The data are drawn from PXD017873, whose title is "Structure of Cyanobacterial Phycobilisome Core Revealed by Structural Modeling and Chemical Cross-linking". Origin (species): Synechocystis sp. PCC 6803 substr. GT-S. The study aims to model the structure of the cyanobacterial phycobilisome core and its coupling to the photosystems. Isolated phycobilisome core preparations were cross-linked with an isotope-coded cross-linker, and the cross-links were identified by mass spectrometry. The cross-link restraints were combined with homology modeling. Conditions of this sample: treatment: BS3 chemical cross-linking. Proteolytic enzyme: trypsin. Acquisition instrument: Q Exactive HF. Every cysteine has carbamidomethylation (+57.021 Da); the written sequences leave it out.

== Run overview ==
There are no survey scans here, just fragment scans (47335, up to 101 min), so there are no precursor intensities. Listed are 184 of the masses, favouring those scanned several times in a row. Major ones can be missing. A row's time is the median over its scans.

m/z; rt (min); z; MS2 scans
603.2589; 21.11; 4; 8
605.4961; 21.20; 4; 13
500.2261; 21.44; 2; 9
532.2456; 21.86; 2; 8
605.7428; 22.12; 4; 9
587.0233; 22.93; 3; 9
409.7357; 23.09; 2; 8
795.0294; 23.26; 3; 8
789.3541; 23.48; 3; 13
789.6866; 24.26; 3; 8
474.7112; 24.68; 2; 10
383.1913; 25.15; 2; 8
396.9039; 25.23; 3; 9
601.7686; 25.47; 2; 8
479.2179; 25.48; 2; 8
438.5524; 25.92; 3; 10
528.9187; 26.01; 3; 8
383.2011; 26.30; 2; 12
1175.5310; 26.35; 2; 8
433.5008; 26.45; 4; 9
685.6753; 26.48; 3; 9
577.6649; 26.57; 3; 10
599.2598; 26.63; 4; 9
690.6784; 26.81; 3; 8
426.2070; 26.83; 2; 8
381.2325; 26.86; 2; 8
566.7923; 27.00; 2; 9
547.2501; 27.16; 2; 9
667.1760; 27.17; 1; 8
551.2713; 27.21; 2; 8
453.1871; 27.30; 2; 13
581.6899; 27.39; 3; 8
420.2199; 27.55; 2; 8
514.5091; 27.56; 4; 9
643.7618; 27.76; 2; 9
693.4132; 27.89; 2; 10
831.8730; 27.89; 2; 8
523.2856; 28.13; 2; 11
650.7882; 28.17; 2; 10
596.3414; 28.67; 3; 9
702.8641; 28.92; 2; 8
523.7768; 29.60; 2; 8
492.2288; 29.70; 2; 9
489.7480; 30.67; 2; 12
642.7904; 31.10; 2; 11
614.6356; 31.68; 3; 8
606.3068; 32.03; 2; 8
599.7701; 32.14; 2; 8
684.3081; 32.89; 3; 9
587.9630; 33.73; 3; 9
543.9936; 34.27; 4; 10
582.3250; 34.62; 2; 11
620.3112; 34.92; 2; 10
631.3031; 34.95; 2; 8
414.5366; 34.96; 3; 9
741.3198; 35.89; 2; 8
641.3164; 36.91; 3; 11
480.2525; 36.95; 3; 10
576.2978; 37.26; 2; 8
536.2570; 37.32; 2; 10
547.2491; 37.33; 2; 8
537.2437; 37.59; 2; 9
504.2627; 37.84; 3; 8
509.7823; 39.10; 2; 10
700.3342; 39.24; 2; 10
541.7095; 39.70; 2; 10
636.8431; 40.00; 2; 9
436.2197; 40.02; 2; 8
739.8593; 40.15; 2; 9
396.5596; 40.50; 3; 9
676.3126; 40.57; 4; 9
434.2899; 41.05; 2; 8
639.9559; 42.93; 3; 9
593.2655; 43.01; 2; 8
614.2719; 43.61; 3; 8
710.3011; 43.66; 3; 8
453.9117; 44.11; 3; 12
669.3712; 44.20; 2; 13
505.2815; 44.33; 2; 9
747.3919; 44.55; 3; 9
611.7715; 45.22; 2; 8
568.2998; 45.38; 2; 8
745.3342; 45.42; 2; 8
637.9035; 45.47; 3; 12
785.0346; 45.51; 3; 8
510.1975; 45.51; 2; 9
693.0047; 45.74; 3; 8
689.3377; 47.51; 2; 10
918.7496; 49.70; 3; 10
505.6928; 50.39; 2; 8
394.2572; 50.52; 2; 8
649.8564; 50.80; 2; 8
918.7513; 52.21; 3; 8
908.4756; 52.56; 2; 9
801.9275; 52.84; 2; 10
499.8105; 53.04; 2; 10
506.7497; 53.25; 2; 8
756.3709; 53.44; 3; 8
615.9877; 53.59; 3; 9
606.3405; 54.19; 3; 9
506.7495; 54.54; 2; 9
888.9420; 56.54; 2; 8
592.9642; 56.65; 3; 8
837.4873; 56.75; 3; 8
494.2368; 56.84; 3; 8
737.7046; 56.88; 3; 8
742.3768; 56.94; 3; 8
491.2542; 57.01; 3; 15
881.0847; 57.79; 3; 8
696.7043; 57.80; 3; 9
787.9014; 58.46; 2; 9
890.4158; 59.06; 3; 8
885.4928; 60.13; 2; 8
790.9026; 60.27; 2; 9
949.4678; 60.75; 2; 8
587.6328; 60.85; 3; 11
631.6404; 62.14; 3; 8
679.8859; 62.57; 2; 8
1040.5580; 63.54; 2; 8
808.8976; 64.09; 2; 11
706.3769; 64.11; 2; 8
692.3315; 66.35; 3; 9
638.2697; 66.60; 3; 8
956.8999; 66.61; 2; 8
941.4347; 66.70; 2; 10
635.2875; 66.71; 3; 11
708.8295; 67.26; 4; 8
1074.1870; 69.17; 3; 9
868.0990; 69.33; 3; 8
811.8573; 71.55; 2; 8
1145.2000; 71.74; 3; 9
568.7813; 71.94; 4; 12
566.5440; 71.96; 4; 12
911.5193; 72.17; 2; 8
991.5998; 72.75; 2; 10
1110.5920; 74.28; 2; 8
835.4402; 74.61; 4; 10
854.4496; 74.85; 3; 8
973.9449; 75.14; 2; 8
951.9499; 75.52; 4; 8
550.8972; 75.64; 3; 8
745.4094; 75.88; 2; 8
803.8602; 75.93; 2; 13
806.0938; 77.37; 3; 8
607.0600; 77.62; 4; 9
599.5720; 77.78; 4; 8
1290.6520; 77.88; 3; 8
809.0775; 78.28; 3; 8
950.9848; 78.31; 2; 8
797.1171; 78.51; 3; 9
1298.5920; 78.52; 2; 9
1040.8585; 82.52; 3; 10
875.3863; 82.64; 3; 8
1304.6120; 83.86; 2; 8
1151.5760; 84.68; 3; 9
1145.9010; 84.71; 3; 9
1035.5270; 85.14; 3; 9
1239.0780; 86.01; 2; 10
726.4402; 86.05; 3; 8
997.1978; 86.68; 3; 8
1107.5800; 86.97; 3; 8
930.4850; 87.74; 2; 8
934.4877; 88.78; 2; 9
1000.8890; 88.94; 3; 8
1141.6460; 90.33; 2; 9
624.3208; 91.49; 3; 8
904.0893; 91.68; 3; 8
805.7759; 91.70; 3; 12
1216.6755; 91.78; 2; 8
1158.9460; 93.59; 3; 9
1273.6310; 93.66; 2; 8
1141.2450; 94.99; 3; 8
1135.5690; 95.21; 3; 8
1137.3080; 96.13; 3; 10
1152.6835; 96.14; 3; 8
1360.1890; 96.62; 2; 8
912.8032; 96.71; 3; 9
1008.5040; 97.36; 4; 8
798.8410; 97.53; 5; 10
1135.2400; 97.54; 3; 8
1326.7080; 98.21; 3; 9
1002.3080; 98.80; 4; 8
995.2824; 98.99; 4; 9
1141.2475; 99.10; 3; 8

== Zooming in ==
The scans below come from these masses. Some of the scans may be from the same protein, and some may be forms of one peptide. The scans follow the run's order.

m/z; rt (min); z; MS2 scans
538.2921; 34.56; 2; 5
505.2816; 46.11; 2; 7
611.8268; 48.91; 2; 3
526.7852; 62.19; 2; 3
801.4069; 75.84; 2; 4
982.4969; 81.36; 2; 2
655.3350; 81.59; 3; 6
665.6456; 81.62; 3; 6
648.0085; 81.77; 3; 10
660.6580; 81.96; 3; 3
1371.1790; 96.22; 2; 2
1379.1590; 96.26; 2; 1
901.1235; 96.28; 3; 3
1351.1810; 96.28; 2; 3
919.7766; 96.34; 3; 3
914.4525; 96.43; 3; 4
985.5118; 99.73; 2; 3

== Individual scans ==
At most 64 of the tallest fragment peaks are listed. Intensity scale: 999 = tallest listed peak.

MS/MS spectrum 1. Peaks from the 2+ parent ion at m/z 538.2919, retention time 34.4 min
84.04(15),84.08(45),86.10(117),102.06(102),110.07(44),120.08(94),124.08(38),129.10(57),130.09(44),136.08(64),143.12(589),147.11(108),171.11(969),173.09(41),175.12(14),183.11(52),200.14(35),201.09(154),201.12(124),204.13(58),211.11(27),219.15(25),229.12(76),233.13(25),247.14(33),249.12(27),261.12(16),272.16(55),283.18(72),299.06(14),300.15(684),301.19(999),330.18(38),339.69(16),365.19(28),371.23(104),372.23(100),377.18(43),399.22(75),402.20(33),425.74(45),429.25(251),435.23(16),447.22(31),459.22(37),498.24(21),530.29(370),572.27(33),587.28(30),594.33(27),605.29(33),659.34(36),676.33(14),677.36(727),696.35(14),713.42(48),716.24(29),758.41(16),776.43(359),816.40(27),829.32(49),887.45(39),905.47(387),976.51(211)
Peak identities: Imm-E-H2O = 84.04 | Imm-K-NH3 = 84.08 | Imm-E = 102.06 | Imm-F = 120.08 | y1-H2O = 129.10 | y1-NH3 = 130.09 | a2 = 143.12 | y1 = 147.11 | b2 = 171.11 | int AE-CO = 173.09 | int AE = 201.09 | int EV-CO = 201.12 | y2 = 204.13 | int EV-H2O = 211.11 | int VF-CO = 219.15 | int EV = 229.12 | int VF = 247.14 | int FT = 249.12 | a3 = 272.16 | y3-H2O = 283.18 | b3 = 300.15 | y3 = 301.19 | y7-H2O++ = 330.18 | a4 = 371.23 | y4 = 372.23 | int FTGA = 377.18 | b4 = 399.22 | y5 = 429.25 | int AEVF = 447.22 | y6 = 530.29 | y7 = 677.36 | y8-H2O = 758.41 | y8 = 776.43 | y9-H2O = 887.45 | y9 = 905.47 | y10 = 976.51
Top candidate: VAEVFTGAPGK - high
Protein: ATP synthase subunit beta (atpD, P26527)

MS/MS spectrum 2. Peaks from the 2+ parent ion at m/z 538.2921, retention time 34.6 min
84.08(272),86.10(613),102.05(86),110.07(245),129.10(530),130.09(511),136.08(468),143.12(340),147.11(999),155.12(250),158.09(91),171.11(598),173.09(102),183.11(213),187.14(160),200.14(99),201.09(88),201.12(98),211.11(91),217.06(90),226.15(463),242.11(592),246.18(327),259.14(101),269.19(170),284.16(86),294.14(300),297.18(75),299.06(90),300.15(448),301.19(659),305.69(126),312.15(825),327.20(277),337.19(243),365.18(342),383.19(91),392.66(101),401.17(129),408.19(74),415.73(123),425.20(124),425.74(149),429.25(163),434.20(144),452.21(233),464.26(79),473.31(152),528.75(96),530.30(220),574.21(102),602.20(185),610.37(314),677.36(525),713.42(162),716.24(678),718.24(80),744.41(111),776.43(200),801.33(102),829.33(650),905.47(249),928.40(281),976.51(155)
The same precursor as scan 1 and at about the same time. Shared peaks include scan 1's y1, y3, y5, y6, y7, y8, y9 and y10.
Peak identities: Imm-K-NH3 = 84.08 | Imm-E = 102.05 | y1-H2O = 129.10 | y1-NH3 = 130.09 | a2 = 143.12 | y1 = 147.11 | b2 = 171.11 | y3-NH3 = 284.16 | b3 = 300.15 | y3 = 301.19 | y5 = 429.25 | y6 = 530.30 | y7 = 677.36 | y8 = 776.43 | y9 = 905.47 | y10 = 976.51
Top candidate: VAEVFTGAPGK - high
Protein: ATP synthase subunit beta (atpD, P26527)

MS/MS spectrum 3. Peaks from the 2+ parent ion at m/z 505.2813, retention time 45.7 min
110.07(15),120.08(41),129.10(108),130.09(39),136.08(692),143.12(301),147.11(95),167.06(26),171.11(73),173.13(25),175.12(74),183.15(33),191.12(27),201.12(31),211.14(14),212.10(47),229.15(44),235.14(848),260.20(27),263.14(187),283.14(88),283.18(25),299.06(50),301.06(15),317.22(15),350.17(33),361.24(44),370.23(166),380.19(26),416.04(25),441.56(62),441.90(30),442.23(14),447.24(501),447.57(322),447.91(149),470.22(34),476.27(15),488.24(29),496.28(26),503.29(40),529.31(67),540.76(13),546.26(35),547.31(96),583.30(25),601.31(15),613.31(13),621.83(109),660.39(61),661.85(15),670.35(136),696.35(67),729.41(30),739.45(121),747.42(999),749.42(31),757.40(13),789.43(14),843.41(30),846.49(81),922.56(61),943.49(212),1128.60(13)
Peak identities: y1-H2O = 129.10 | y1-NH3 = 130.09 | Imm-Y = 136.08 | y1 = 147.11 | int SL-CO = 173.13 | int SL = 201.12 | a2 = 235.14 | y2 = 260.20 | b2 = 263.14 | b3 = 350.17 | y3 = 361.24 | y4 = 476.27 | y5 = 547.31 | y6 = 660.39 | y7-H2O = 729.41 | y7 = 747.42 | y8 = 846.49
Top candidate: YVSLADTIK - high
Protein: ATP synthase subunit beta (atpD, P26527)

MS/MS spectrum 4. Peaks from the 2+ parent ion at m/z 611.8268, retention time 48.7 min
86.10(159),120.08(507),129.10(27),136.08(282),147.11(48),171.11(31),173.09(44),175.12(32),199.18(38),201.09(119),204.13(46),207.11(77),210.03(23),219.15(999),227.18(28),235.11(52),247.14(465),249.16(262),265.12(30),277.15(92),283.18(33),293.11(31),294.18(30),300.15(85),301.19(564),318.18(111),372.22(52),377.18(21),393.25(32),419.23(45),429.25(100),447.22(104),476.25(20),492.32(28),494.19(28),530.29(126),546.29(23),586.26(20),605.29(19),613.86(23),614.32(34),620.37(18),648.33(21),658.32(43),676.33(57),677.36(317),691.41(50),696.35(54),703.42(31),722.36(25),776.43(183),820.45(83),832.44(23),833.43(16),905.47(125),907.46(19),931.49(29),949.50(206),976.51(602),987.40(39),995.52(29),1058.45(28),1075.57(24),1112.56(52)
Compared with scan 2, this peptide measures about 147.07 Da heavier. Recurring here: that scan's y1, y3, y5, y6, y7, y8, y9 and y10. Moved by the same mass: that scan's b2 to 318.18 (b3 here), b3 to 447.22 (b4 here).
Peak identities: Imm-F = 120.08 | y1-H2O = 129.10 | y1 = 147.11 | int VA = 171.11 | int AE-CO = 173.09 | int AE = 201.09 | y2 = 204.13 | a2 = 219.15 | b2 = 247.14 | y3-H2O = 283.18 | int VAE = 300.15 | y3 = 301.19 | b3 = 318.18 | y4 = 372.22 | int FTGA = 377.18 | a4 = 419.23 | y5 = 429.25 | b4 = 447.22 | y6 = 530.29 | b5 = 546.29 | y7 = 677.36 | y8 = 776.43 | y9 = 905.47 | y10 = 976.51
Top candidate: FVAEVFTGAPGK - high
Protein: ATP synthase subunit beta (atpD, P26527)

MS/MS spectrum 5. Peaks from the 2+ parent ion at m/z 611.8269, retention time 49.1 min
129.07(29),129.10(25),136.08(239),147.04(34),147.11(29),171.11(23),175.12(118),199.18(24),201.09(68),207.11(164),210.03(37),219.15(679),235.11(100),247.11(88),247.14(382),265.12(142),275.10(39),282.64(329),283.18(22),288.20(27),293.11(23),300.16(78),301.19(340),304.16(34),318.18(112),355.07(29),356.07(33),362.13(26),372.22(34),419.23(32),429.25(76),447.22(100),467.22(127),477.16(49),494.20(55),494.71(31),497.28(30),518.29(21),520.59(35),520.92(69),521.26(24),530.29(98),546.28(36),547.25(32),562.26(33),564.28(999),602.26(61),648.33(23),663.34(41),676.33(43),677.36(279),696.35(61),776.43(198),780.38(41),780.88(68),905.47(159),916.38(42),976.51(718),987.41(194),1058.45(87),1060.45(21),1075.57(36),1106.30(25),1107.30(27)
Same precursor as scan 4 and at about the same time. Recurring here: that scan's y3, y4, y5, y6, y7, y8, y9 and y10.
Peak identities: int GA = 129.07 | y1-H2O = 129.10 | y1 = 147.11 | int VA = 171.11 | int AE = 201.09 | a2 = 219.15 | b2 = 247.14 | y3-H2O = 283.18 | int VAE = 300.16 | y3 = 301.19 | b3 = 318.18 | y4 = 372.22 | a4 = 419.23 | y5 = 429.25 | b4 = 447.22 | y6 = 530.29 | y7 = 677.36 | y8 = 776.43 | y9 = 905.47 | y10 = 976.51 | y11 = 1075.57
Top candidate: FVAEVFTGAPGK - high
Protein: ATP synthase subunit beta (atpD, P26527)

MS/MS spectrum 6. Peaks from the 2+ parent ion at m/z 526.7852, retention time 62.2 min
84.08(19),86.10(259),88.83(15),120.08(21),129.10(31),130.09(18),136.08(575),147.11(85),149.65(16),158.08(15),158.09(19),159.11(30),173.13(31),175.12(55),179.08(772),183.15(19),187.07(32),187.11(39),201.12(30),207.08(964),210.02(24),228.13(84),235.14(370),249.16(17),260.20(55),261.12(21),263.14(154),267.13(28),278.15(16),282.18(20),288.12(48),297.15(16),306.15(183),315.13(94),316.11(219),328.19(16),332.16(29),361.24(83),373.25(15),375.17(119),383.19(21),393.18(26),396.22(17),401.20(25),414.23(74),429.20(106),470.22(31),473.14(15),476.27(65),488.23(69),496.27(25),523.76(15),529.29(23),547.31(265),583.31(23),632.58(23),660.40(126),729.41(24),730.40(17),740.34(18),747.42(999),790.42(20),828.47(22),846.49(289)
Relative to scan 3, this peptide measures about 43.01 Da heavier. The peaks in common include scan 3's y1, y2, y3, y4, y5, y6, y7 and y8. Moved by the same mass: that scan's b2 to 306.15, b3 to 393.18.
Peak identities: Imm-K-NH3 = 84.08 | Imm-L/I = 86.10 | y1-H2O = 129.10 | y1-NH3 = 130.09 | Imm-Y = 136.08 | y1 = 147.11 | int VS-CO = 159.11 | int SL-CO = 173.13 | a1 = 179.08 | int AD = 187.07 | int VS = 187.11 | int SL = 201.12 | b1 = 207.08 | y2 = 260.20 | a2 = 278.15 | int ADT = 288.12 | b2 = 306.15 | y3 = 361.24 | b3-H2O = 375.17 | b3 = 393.18 | int LADT = 401.20 | y4 = 476.27 | y5-H2O = 529.29 | y5 = 547.31 | y6 = 660.40 | y7-H2O = 729.41 | y7-NH3 = 730.40 | y7 = 747.42 | y8 = 846.49
Top candidate: (carb)-YVSLADTIK - medium
Protein: ATP synthase subunit beta (atpD, P26527), if the peptide is right

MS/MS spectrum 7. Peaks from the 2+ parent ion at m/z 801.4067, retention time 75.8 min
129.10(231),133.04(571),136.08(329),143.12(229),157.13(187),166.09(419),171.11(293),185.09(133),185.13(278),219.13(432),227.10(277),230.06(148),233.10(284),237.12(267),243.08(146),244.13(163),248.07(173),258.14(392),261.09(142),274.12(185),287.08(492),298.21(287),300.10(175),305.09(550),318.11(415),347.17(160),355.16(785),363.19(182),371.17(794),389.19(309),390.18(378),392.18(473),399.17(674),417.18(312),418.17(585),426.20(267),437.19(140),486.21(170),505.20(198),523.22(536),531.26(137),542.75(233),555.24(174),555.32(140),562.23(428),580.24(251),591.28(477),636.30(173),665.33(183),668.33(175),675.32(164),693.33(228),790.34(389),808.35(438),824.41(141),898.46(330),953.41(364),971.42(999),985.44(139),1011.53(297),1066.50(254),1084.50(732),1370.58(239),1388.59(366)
Peak identities: a2 = 157.13 | y1 = 166.09 | b2 = 185.13 | y2 = 237.12 | b3 = 298.21 | y3-H2O = 347.17 | b6 = 555.32 | y5 = 591.28 | b9 = 898.46 | b10 = 1011.53
Top candidate: AILAGELDDLPEQAF - fairly high
Protein: ATP synthase subunit beta (atpD, P26527)

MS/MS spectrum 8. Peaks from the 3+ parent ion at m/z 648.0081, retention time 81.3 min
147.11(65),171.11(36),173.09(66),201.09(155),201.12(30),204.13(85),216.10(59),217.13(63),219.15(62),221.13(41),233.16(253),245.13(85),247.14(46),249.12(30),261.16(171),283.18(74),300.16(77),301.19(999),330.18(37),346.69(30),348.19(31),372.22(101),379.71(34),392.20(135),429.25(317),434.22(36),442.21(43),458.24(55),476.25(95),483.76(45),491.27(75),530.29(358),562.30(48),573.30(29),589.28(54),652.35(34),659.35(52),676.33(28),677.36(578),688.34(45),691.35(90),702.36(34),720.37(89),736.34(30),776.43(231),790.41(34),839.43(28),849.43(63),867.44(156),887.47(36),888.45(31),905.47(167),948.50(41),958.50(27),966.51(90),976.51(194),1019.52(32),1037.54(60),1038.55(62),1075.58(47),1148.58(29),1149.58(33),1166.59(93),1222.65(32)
Against scan 5, the neutral mass is about 719.36 Da heavier. Shared peaks include that scan's y4, y5, y6, y7, y8, y9, y10 and y11. Shifted by that mass: scan 5's b2 to 966.51 (b8 here), b3 to 1037.54 (b9 here), b4 to 1166.59 (b10 here).
Peak identities: y1 = 147.11 | int VA = 171.11 | int AE-CO = 173.09 | int AE = 201.09 | int LS = 201.12 | y2 = 204.13 | int SQ = 216.10 | int PF-CO = 217.13 | int FV-CO = 219.15 | int FT-CO = 221.13 | a2 = 233.16 | int PF = 245.13 | int FV = 247.14 | int FT = 249.12 | b2 = 261.16 | y3-H2O = 283.18 | int VAE = 300.16 | y3 = 301.19 | b3-H2O = 330.18 | b3 = 348.19 | y4 = 372.22 | y8-H2O++ = 379.71 | int PFF = 392.20 | y5 = 429.25 | b4-H2O = 458.24 | b4 = 476.25 | int PFFV = 491.27 | y6 = 530.29 | int PFFVA = 562.30 | b5 = 573.30 | y7-H2O = 659.35 | y7 = 677.36 | int PFFVAE = 691.35 | b6-H2O = 702.36 | b6 = 720.37 | y8 = 776.43 | b7-H2O = 849.43 | b7 = 867.44 | y9-H2O = 887.47 | y9-NH3 = 888.45 | y9 = 905.47 | b8-H2O = 948.50 | y10-H2O = 958.50 | b8 = 966.51 | y10 = 976.51 | b9 = 1037.54 | b9 13C = 1038.55 | y11 = 1075.58 | b10-H2O = 1148.58 | b10 = 1166.59 | y12 = 1222.65
Top candidate: FLSQPFFVAEVFTGAPGK - high
Protein: ATP synthase subunit beta (atpD, P26527)

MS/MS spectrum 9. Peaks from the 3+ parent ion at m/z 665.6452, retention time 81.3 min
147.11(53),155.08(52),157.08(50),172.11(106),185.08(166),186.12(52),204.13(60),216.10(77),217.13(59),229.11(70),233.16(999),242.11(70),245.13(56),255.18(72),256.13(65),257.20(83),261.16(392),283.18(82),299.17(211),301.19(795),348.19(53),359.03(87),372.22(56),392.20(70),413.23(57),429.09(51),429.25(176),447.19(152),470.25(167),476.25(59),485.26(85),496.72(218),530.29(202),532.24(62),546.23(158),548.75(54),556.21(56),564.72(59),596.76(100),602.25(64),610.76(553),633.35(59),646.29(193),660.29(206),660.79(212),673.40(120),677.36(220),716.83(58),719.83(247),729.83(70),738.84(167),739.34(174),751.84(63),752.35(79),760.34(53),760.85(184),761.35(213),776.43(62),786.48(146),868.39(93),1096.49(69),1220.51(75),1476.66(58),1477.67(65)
Compared with scan 8, the neutral mass is about 52.91 Da heavier. Shared peaks include scan 8's y1, y2, y3, y4, y5, y6, y7 and y8.
Peak identities: y1 = 147.11 | y2-H2O = 186.12 | y2 = 204.13 | a2 = 233.16 | b2 = 261.16 | y3-H2O = 283.18 | y3 = 301.19 | b3 = 348.19 | y4 = 372.22 | int PFF = 392.20 | y5 = 429.25 | b4 = 476.25 | y6 = 530.29 | y7 = 677.36 | y14++ = 760.34 | y8 = 776.43
Top candidate: FLSQPFFVAEVFTGAPGK with an iron(III) ion in place of three protons (+52.911 Da); the site is not settled - fairly high
Protein: ATP synthase subunit beta (atpD, P26527)

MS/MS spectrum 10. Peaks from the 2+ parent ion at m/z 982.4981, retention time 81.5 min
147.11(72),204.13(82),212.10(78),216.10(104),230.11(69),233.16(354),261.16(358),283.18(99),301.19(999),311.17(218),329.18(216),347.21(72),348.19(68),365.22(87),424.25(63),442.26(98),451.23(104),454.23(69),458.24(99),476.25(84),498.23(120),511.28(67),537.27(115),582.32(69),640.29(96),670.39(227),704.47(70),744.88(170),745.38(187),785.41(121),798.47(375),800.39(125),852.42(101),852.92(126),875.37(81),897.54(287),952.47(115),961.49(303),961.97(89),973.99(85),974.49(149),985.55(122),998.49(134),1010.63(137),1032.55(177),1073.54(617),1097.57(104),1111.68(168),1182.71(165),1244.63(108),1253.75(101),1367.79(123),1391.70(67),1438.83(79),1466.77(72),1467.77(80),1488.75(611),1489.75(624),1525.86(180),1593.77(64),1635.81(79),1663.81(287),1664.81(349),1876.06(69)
Relative to scan 8, the neutral mass is about 21.98 Da heavier. The peaks in common include scan 8's b2, b3, b4, y1, y2 and y3. Shifted by that mass: scan 8's y10 to 998.49, y11 to 1097.57, y12 to 1244.63.
Peak identities: y1 = 147.11 | y2 = 204.13 | int TGA-H2O = 212.10 | int TGA = 230.11 | a2 = 233.16 | b2 = 261.16 | y3-H2O = 283.18 | y3 = 301.19 | int LSQ-H2O = 311.17 | int LSQ = 329.18 | b3 = 348.19 | b4-H2O = 458.24 | b4 = 476.25 | y14++ = 744.88 | y14++ 13C = 745.38 | y15-NH3++ = 800.39 | y16++ = 852.42 | y16++ 13C = 852.92 | prec-NH3++ = 973.99 | prec-NH3++ 13C = 974.49 | y10 = 998.49 | y11 = 1097.57 | y12 = 1244.63 | y13 = 1391.70 | y14 = 1488.75 | y14 13C = 1489.75 | a15 = 1635.81 | b15 = 1663.81 | b15 13C = 1664.81
Top candidate: FLSQPFFVAEVFTGAPGK with a sodium ion in place of a proton (+21.982 Da) (unlocalised) - fairly high
Protein: ATP synthase subunit beta (atpD, P26527)

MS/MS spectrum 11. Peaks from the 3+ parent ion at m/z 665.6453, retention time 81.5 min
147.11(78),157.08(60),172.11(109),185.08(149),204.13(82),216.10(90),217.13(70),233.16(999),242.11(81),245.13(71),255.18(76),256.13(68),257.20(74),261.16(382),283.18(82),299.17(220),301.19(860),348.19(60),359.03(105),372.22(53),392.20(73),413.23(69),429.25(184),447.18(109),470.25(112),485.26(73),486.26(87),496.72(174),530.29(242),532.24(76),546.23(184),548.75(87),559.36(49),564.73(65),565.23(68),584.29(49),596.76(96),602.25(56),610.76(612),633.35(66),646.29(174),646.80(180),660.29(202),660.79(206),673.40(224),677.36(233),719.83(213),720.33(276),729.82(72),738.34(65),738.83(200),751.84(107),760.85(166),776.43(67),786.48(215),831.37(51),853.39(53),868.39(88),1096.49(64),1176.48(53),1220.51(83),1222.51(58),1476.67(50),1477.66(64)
The same precursor as scan 9 and at about the same time. Recurring here: that scan's y1, y2, y3, y4, y5, y6, y7 and y8.
Peak identities: y1 = 147.11 | y2 = 204.13 | a2 = 233.16 | b2 = 261.16 | y3-H2O = 283.18 | y3 = 301.19 | b3 = 348.19 | y4 = 372.22 | int PFF = 392.20 | y5 = 429.25 | y6 = 530.29 | y7 = 677.36 | y8 = 776.43
Top candidate: FLSQPFFVAEVFTGAPGK, carrying an iron(III) ion in place of three protons (+52.911 Da) at an undetermined site - fairly high
Protein: ATP synthase subunit beta (atpD, P26527)

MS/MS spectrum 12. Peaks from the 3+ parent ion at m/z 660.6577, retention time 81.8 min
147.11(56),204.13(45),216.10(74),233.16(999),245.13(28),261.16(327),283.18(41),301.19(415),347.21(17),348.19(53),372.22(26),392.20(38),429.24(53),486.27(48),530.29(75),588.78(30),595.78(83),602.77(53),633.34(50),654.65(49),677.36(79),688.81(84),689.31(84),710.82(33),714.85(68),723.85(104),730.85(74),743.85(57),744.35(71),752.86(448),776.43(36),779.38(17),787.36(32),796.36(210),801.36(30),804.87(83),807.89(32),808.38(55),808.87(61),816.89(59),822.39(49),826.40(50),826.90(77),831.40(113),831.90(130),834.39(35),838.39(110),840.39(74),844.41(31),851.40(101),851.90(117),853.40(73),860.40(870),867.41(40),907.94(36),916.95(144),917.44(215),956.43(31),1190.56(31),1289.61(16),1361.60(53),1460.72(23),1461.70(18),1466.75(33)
Relative to scan 8, this peptide measures about 37.95 Da heavier. Recurring here: that scan's y1, y2, y3, y4, y5, y6, y7 and y8.
Peak identities: y1 = 147.11 | y2 = 204.13 | int SQ = 216.10 | a2 = 233.16 | int PF = 245.13 | b2 = 261.16 | y3-H2O = 283.18 | y3 = 301.19 | b3 = 348.19 | y4 = 372.22 | int PFF = 392.20 | y5 = 429.24 | y6 = 530.29 | prec-H2O+++ = 654.65 | y7 = 677.36 | y14-H2O++ = 743.85 | y14-NH3++ = 744.35 | y14++ = 752.86 | y8 = 776.43 | y15-H2O++ = 807.89 | y15-NH3++ = 808.38 | y15-NH3++ 13C = 808.87 | y15++ = 816.89 | y16-H2O++ = 851.40 | y16-NH3++ = 851.90 | y16++ = 860.40 | y17-H2O++ = 907.94 | y17++ = 916.95 | y17++ 13C = 917.44
Top candidate: FLSQPFFVAEVFTGAPGK, carrying a calcium ion in place of two protons (+37.947 Da) at an undetermined site - fairly high
Protein: ATP synthase subunit beta (atpD, P26527)

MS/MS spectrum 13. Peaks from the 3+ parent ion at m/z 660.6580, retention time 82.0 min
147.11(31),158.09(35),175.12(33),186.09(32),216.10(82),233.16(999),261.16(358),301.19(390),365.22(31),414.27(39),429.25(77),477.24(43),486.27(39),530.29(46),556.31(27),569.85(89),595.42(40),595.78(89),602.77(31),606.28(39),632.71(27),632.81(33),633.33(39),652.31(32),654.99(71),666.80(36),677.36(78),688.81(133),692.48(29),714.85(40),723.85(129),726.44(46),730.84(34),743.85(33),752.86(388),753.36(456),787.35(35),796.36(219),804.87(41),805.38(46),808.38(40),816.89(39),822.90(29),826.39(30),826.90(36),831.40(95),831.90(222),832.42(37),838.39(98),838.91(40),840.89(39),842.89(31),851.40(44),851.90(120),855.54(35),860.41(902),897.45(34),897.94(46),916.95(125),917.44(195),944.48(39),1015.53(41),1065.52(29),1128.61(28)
Same precursor as scan 12 and at about the same time. Recurring here: scan 12's y3, y5, y6, y7, y14++, y15++, y16++ and y17++.
Peak identities: y1 = 147.11 | int SQ = 216.10 | a2 = 233.16 | b2 = 261.16 | y3 = 301.19 | y5 = 429.25 | y6 = 530.29 | prec-NH3+++ = 654.99 | y7 = 677.36 | y14-H2O++ = 743.85 | y14++ = 752.86 | y14++ 13C = 753.36 | y15-NH3++ = 808.38 | y15++ = 816.89 | y16-H2O++ = 851.40 | y16-NH3++ = 851.90 | y16++ = 860.41 | y17++ = 916.95
Top candidate: FLSQPFFVAEVFTGAPGK with a calcium ion in place of two protons (+37.947 Da); the site is not settled - fairly high
Protein: ATP synthase subunit beta (atpD, P26527)

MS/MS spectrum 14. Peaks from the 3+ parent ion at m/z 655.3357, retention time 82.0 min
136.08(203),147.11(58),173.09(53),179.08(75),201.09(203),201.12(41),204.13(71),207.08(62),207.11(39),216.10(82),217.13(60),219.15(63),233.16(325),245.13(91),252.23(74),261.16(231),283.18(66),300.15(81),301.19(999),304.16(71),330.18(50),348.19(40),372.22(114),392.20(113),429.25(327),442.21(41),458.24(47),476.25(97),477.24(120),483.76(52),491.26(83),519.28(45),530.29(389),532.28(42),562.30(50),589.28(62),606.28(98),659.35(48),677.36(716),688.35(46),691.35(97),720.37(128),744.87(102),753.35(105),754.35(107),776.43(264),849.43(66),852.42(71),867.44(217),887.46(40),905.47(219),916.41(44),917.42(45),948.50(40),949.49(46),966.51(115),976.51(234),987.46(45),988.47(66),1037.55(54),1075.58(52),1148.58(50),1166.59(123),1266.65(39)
Same neutral mass as scan 10, at another charge. Shared peaks include that scan's b2, b3, b4, y1, y2, y3, y14++ and y16++.
Peak identities: y1 = 147.11 | int LS = 201.12 | y2 = 204.13 | int SQ = 216.10 | int PF-CO = 217.13 | a2 = 233.16 | int PF = 245.13 | b2 = 261.16 | y3-H2O = 283.18 | y3 = 301.19 | b3-H2O = 330.18 | b3 = 348.19 | y4 = 372.22 | int PFF = 392.20 | y5 = 429.25 | b4-H2O = 458.24 | b4 = 476.25 | int PFFV = 491.26 | y6 = 530.29 | int PFFVA = 562.30 | y7-H2O = 659.35 | y7 = 677.36 | b6 = 720.37 | y14++ = 744.87 | y8 = 776.43 | b7-H2O = 849.43 | y16++ = 852.42 | b7 = 867.44 | b8-H2O = 948.50 | b8 = 966.51 | b9 = 1037.55
Top candidate: FLSQPFFVAEVFTGAPGK and a sodium ion in place of a proton (+21.982 Da), position not fixed by the fragments - fairly high
Protein: ATP synthase subunit beta (atpD, P26527)

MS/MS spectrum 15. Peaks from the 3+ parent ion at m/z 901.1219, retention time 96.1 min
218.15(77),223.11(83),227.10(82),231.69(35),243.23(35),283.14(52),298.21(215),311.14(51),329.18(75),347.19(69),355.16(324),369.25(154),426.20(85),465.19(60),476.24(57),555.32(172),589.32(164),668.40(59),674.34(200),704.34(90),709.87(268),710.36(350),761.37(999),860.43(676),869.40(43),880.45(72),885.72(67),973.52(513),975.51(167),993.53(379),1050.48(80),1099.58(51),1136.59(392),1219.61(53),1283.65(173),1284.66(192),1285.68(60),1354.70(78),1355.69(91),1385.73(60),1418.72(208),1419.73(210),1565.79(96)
Peak identities: y2 = 218.15 | int PE = 227.10 | int FY-CO = 283.14 | b3 = 298.21 | int FY = 311.14 | y3-H2O = 329.18 | y3 = 347.19 | int PEQ = 355.16 | b4 = 369.25 | int PEQA = 426.20 | y4 = 476.24 | b6 = 555.32 | y5 = 589.32 | b7 = 668.40 | y6 = 704.34 | y7 = 761.37 | y8 = 860.43 | b9 = 880.45 | y9 = 973.52 | b10-H2O = 975.51 | b10 = 993.53 | y10 = 1136.59 | b12 = 1219.61 | y11 = 1283.65 | y11 13C = 1284.66 | y12 = 1354.70 | y12 13C = 1355.69 | b14 = 1418.72 | b14 13C = 1419.73 | b15 = 1565.79
Top candidate: AILAGELD(-h2o)DLPEQAFYLVGDIEEAK - low; else AILAGELDD(-h2o)LPEQAFYLVGDIEEAK - low
Protein: ATP synthase subunit beta (atpD, P26527)

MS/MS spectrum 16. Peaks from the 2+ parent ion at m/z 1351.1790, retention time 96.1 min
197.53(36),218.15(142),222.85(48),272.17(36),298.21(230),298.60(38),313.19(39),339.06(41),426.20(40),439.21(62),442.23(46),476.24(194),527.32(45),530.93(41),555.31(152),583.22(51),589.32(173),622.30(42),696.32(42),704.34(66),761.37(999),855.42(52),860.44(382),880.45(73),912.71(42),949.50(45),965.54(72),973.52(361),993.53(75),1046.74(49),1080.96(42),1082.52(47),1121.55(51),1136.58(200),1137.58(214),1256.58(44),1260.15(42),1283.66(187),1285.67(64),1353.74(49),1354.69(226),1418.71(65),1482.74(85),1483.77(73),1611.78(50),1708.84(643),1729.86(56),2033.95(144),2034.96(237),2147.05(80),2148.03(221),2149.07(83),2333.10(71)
Peak identities: y2 = 218.15 | b3 = 298.21 | int PEQA = 426.20 | y4 = 476.24 | a6 = 527.32 | b6 = 555.31 | y5 = 589.32 | y6 = 704.34 | y7 = 761.37 | y8 = 860.44 | b9 = 880.45 | a10 = 965.54 | y9 = 973.52 | b10 = 993.53 | y10 = 1136.58 | y11 = 1283.66 | y12 = 1354.69 | b14 = 1418.71 | y13 = 1482.74 | y14 = 1611.78 | y15 = 1708.84 | y18 = 2033.95 | y18 13C = 2034.96 | y19 = 2147.05 | y21 = 2333.10
Top candidate: AILAGELD(-h2o)DLPEQAFYLVGDIEEAK - low; else AILAGELDD(-h2o)LPEQAFYLVGDIEEAK - low
Protein: ATP synthase subunit beta (atpD, P26527)

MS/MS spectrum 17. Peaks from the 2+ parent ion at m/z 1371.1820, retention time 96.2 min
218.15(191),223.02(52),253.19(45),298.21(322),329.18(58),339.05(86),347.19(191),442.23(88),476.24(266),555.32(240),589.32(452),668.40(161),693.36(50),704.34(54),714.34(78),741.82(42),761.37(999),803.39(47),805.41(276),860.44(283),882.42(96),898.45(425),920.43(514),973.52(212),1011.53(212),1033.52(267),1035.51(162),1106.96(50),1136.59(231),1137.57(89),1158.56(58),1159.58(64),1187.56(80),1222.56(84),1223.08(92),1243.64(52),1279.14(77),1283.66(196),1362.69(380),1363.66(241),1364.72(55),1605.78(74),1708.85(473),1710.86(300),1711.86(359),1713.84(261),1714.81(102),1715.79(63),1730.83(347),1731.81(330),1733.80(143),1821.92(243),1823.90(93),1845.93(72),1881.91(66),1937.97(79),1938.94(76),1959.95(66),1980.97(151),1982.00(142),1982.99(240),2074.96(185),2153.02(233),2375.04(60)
Peak identities: y2 = 218.15 | b3 = 298.21 | y3-H2O = 329.18 | y3 = 347.19 | y4 = 476.24 | b6 = 555.32 | y5 = 589.32 | b7 = 668.40 | y6 = 704.34 | y7 = 761.37 | b8 = 805.41 | y8 = 860.44 | b9 = 920.43 | y9 = 973.52 | b10 = 1033.52 | y10 = 1136.59 | y20++ = 1158.56 | y22++ = 1222.56 | y23++ = 1279.14 | y11 = 1283.66 | prec-NH3++ = 1362.69 | b15 = 1605.78 | y15 = 1708.85 | y16 = 1821.92 | b17 = 1881.91 | b18 = 1980.97 | b20 = 2153.02
Top candidate: AILAGELDDLPEQAFYLVGDIEEAK and a sodium ion in place of a proton (+21.982 Da), position not fixed by the fragments - fairly high
Protein: ATP synthase subunit beta (atpD, P26527)

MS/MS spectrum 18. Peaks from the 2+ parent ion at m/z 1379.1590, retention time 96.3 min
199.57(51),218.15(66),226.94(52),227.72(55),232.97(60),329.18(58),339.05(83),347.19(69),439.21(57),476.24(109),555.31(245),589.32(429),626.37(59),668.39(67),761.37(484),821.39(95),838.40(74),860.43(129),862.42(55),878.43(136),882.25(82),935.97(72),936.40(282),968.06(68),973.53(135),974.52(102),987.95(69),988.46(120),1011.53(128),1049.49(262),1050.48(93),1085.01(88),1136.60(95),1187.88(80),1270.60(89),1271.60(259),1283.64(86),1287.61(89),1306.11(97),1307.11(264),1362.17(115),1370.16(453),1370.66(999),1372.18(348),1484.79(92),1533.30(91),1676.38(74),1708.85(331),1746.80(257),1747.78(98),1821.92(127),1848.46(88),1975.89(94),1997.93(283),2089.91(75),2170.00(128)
Compared with scan 17, this peptide measures about 15.95 Da heavier. Shared peaks include scan 17's y5, y7, y8, y9, y10, y11, y15 and y16. Moved by the same mass: scan 17's b9 to 936.40, b10 to 1049.49.
Peak identities: y2 = 218.15 | y3-H2O = 329.18 | y3 = 347.19 | y4 = 476.24 | b6 = 555.31 | y5 = 589.32 | b7 = 668.39 | y7 = 761.37 | b8 = 821.39 | y8 = 860.43 | b9 = 936.40 | y9 = 973.53 | b10 = 1049.49 | y10 = 1136.60 | y11 = 1283.64 | prec-H2O++ = 1370.16 | prec-NH3++ = 1370.66 | y15 = 1708.85 | y16 = 1821.92 | y18 = 2089.91
Top candidate: AILAGELDDLPEQAFYLVGDIEEAK + a calcium ion in place of two protons (+37.947 Da) (site open) - fairly high
Protein: ATP synthase subunit beta (atpD, P26527)

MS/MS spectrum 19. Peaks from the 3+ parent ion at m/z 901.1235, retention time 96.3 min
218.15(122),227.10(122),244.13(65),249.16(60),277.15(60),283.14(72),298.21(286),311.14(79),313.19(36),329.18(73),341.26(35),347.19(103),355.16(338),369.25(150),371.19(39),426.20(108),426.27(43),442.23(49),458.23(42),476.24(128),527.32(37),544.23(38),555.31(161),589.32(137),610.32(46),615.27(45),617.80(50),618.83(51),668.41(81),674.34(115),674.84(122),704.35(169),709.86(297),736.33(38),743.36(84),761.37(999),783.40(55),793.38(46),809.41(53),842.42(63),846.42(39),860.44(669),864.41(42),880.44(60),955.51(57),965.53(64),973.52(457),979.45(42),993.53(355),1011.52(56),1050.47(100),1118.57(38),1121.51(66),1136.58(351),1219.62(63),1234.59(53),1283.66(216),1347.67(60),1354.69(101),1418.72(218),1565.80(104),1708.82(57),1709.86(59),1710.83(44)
Peak identities: y2 = 218.15 | int PE = 227.10 | int YL-CO = 249.16 | int YL = 277.15 | int FY-CO = 283.14 | b3 = 298.21 | int FY = 311.14 | y3-H2O = 329.18 | a4 = 341.26 | y3 = 347.19 | int PEQ = 355.16 | b4 = 369.25 | int LAGE = 371.19 | int PEQA = 426.20 | b5 = 426.27 | y4-H2O = 458.23 | y4 = 476.24 | a6 = 527.32 | b6 = 555.31 | y5 = 589.32 | y6 = 704.35 | int PEQAFY = 736.33 | y7-H2O = 743.36 | y7 = 761.37 | y8-H2O = 842.42 | y8 = 860.44 | b9 = 880.44 | y9-H2O = 955.51 | a10 = 965.53 | y9 = 973.52 | b10 = 993.53 | y10-H2O = 1118.57 | y10 = 1136.58 | b12 = 1219.62 | y11 = 1283.66 | y12 = 1354.69 | b14 = 1418.72 | b16-H2O = 1710.83
Top candidate: AILAGELD(-h2o)DLPEQAFYLVGDIEEAK - low; else AILAGELDD(-h2o)LPEQAFYLVGDIEEAK - low
Protein: ATP synthase subunit beta (atpD, P26527)

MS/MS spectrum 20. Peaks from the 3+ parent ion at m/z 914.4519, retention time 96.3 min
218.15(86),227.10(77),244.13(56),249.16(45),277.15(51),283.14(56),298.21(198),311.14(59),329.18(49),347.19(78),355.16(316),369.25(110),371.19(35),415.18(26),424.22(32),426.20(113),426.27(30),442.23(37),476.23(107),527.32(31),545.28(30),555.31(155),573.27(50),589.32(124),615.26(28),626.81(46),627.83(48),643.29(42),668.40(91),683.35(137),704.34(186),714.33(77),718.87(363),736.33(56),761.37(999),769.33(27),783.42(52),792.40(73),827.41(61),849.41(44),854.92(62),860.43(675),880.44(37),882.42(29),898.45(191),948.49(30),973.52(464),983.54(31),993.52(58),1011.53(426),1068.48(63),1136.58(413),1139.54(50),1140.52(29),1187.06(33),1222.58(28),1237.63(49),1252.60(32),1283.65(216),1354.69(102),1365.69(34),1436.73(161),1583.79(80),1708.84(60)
Peak identities: no assignments
Top candidate: unknown

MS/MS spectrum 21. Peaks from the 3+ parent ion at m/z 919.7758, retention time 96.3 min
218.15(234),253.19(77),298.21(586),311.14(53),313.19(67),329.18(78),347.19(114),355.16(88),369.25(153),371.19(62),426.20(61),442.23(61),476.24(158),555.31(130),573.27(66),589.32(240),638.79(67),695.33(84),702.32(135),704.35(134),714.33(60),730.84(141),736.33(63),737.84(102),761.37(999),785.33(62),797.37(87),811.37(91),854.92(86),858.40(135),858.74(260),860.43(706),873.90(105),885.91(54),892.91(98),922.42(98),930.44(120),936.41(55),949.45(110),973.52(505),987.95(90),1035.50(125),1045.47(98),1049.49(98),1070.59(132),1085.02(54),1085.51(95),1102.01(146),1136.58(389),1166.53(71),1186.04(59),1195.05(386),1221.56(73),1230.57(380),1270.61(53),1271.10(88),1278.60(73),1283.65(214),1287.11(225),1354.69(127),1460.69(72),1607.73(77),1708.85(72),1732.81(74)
Peak identities: no assignments
Top candidate: no reliable match

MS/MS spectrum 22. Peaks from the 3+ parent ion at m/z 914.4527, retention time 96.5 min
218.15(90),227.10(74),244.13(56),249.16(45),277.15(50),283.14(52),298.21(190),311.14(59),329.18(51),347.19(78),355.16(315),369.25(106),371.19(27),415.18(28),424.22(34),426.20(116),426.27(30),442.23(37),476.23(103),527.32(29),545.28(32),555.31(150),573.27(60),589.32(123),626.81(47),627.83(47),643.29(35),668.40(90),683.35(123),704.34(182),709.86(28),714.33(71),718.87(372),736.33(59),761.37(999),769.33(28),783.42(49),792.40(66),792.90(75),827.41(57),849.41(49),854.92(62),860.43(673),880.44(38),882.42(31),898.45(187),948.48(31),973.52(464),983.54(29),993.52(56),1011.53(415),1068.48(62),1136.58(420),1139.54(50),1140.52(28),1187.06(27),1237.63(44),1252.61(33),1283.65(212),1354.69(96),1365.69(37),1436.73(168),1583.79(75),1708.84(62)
The same neutral mass as scan 17, at another charge and at about the same time. A modification may sit on another residue here, which would move the fragments between the two sites. Shared peaks include that scan's y5, y6, y7, y8, y9, y10, y11 and y15.
Peak identities: y2 = 218.15 | int PE = 227.10 | int YL-CO = 249.16 | int YL = 277.15 | int FY-CO = 283.14 | b3 = 298.21 | int FY = 311.14 | y3-H2O = 329.18 | y3 = 347.19 | int PEQ = 355.16 | b4 = 369.25 | int LAGE = 371.19 | int GELD = 415.18 | int FYL = 424.22 | int PEQA = 426.20 | b5 = 426.27 | y4 = 476.23 | a6 = 527.32 | b6 = 555.31 | int PEQAF = 573.27 | y5 = 589.32 | b7 = 668.40 | y6 = 704.34 | int PEQAFY = 736.33 | y7 = 761.37 | b8 = 783.42 | y15++ = 854.92 | y8 = 860.43 | y9 = 973.52 | y10 = 1136.58 | y21++ = 1187.06 | y11 = 1283.65 | y12 = 1354.69 | y15 = 1708.84
Top candidate: AILAGELDDLPEQAFYLVGDIEEAK + a sodium ion in place of a proton (+21.982 Da) (site open) - fairly high
Protein: ATP synthase subunit beta (atpD, P26527)

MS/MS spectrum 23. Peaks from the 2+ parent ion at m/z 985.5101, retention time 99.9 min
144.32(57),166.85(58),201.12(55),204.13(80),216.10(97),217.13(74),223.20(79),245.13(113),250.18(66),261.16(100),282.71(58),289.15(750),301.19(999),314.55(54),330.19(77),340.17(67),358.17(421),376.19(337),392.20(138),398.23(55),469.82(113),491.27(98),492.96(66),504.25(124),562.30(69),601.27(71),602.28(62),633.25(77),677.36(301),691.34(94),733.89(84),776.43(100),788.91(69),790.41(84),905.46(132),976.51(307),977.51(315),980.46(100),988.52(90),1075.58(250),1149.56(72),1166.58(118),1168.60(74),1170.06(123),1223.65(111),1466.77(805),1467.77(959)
Relative to scan 8, the neutral mass is about 28.00 Da heavier. Shared peaks include that scan's y2, y3, y7, y8, y9, y10 and y11. Shifted by that mass: that scan's b2 to 289.15, b3 to 376.19, b4 to 504.25.
Peak identities: int LS = 201.12 | y2 = 204.13 | int SQ = 216.10 | int PF-CO = 217.13 | int PF = 245.13 | a2 = 261.16 | b2 = 289.15 | y3 = 301.19 | b3-H2O = 358.17 | b3 = 376.19 | int PFF = 392.20 | int PFFV = 491.27 | b4 = 504.25 | y7 = 677.36 | int PFFVAE = 691.34 | y14++ = 733.89 | y8 = 776.43 | y15-H2O++ = 788.91 | y9 = 905.46 | y10 = 976.51 | y10 13C = 977.51 | y11 = 1075.58 | y14 = 1466.77 | y14 13C = 1467.77
Top candidate: (fo)-FLSQPFFVAEVFTGAPGK - medium; else FLS(fo)QPFFVAEVFTGAPGK - very low
Protein: ATP synthase subunit beta (atpD, P26527)

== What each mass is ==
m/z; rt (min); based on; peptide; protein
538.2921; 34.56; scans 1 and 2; VAEVFTGAPGK; atpD
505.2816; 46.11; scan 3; YVSLADTIK; atpD
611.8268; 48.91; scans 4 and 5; FVAEVFTGAPGK; atpD
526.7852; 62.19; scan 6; (carb)-YVSLADTIK (uncertain); atpD, if the peptide is right
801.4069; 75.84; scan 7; AILAGELDDLPEQAF; atpD
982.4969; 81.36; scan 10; FLSQPFFVAEVFTGAPGK with a sodium ion in place of a proton (+21.982 Da); the site is not settled; atpD
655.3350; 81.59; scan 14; FLSQPFFVAEVFTGAPGK, carrying a sodium ion in place of a proton (+21.982 Da) at an undetermined site; atpD
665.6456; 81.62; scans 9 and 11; FLSQPFFVAEVFTGAPGK plus an iron(III) ion in place of three protons (+52.911 Da), site not determined; atpD
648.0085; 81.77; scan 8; FLSQPFFVAEVFTGAPGK; atpD
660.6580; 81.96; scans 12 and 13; FLSQPFFVAEVFTGAPGK with a calcium ion in place of two protons (+37.947 Da) (unlocalised); atpD
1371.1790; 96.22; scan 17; AILAGELDDLPEQAFYLVGDIEEAK and a sodium ion in place of a proton (+21.982 Da), position not fixed by the fragments; atpD
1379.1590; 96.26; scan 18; AILAGELDDLPEQAFYLVGDIEEAK + a calcium ion in place of two protons (+37.947 Da) (site open); atpD
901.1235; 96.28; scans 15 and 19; AILAGELD(-h2o)DLPEQAFYLVGDIEEAK (site uncertain); atpD
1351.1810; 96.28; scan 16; AILAGELD(-h2o)DLPEQAFYLVGDIEEAK (site uncertain); atpD
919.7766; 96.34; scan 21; unknown; -
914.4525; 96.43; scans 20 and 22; AILAGELDDLPEQAFYLVGDIEEAK with a sodium ion in place of a proton (+21.982 Da) (unlocalised); atpD
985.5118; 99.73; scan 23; (fo)-FLSQPFFVAEVFTGAPGK (site uncertain); atpD

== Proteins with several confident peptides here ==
- Scans 1, 2, 3, 4, 5, 7, 8, 9, 10, 11, 12, 13, 14, 15, 16, 17, 18, 19, 22 and 23: 6 peptides of ATP synthase subunit beta (atpD, P26527). These scans cover residues 420-446 and 450-474 of its 483 residues. Scan 6 may belong here too.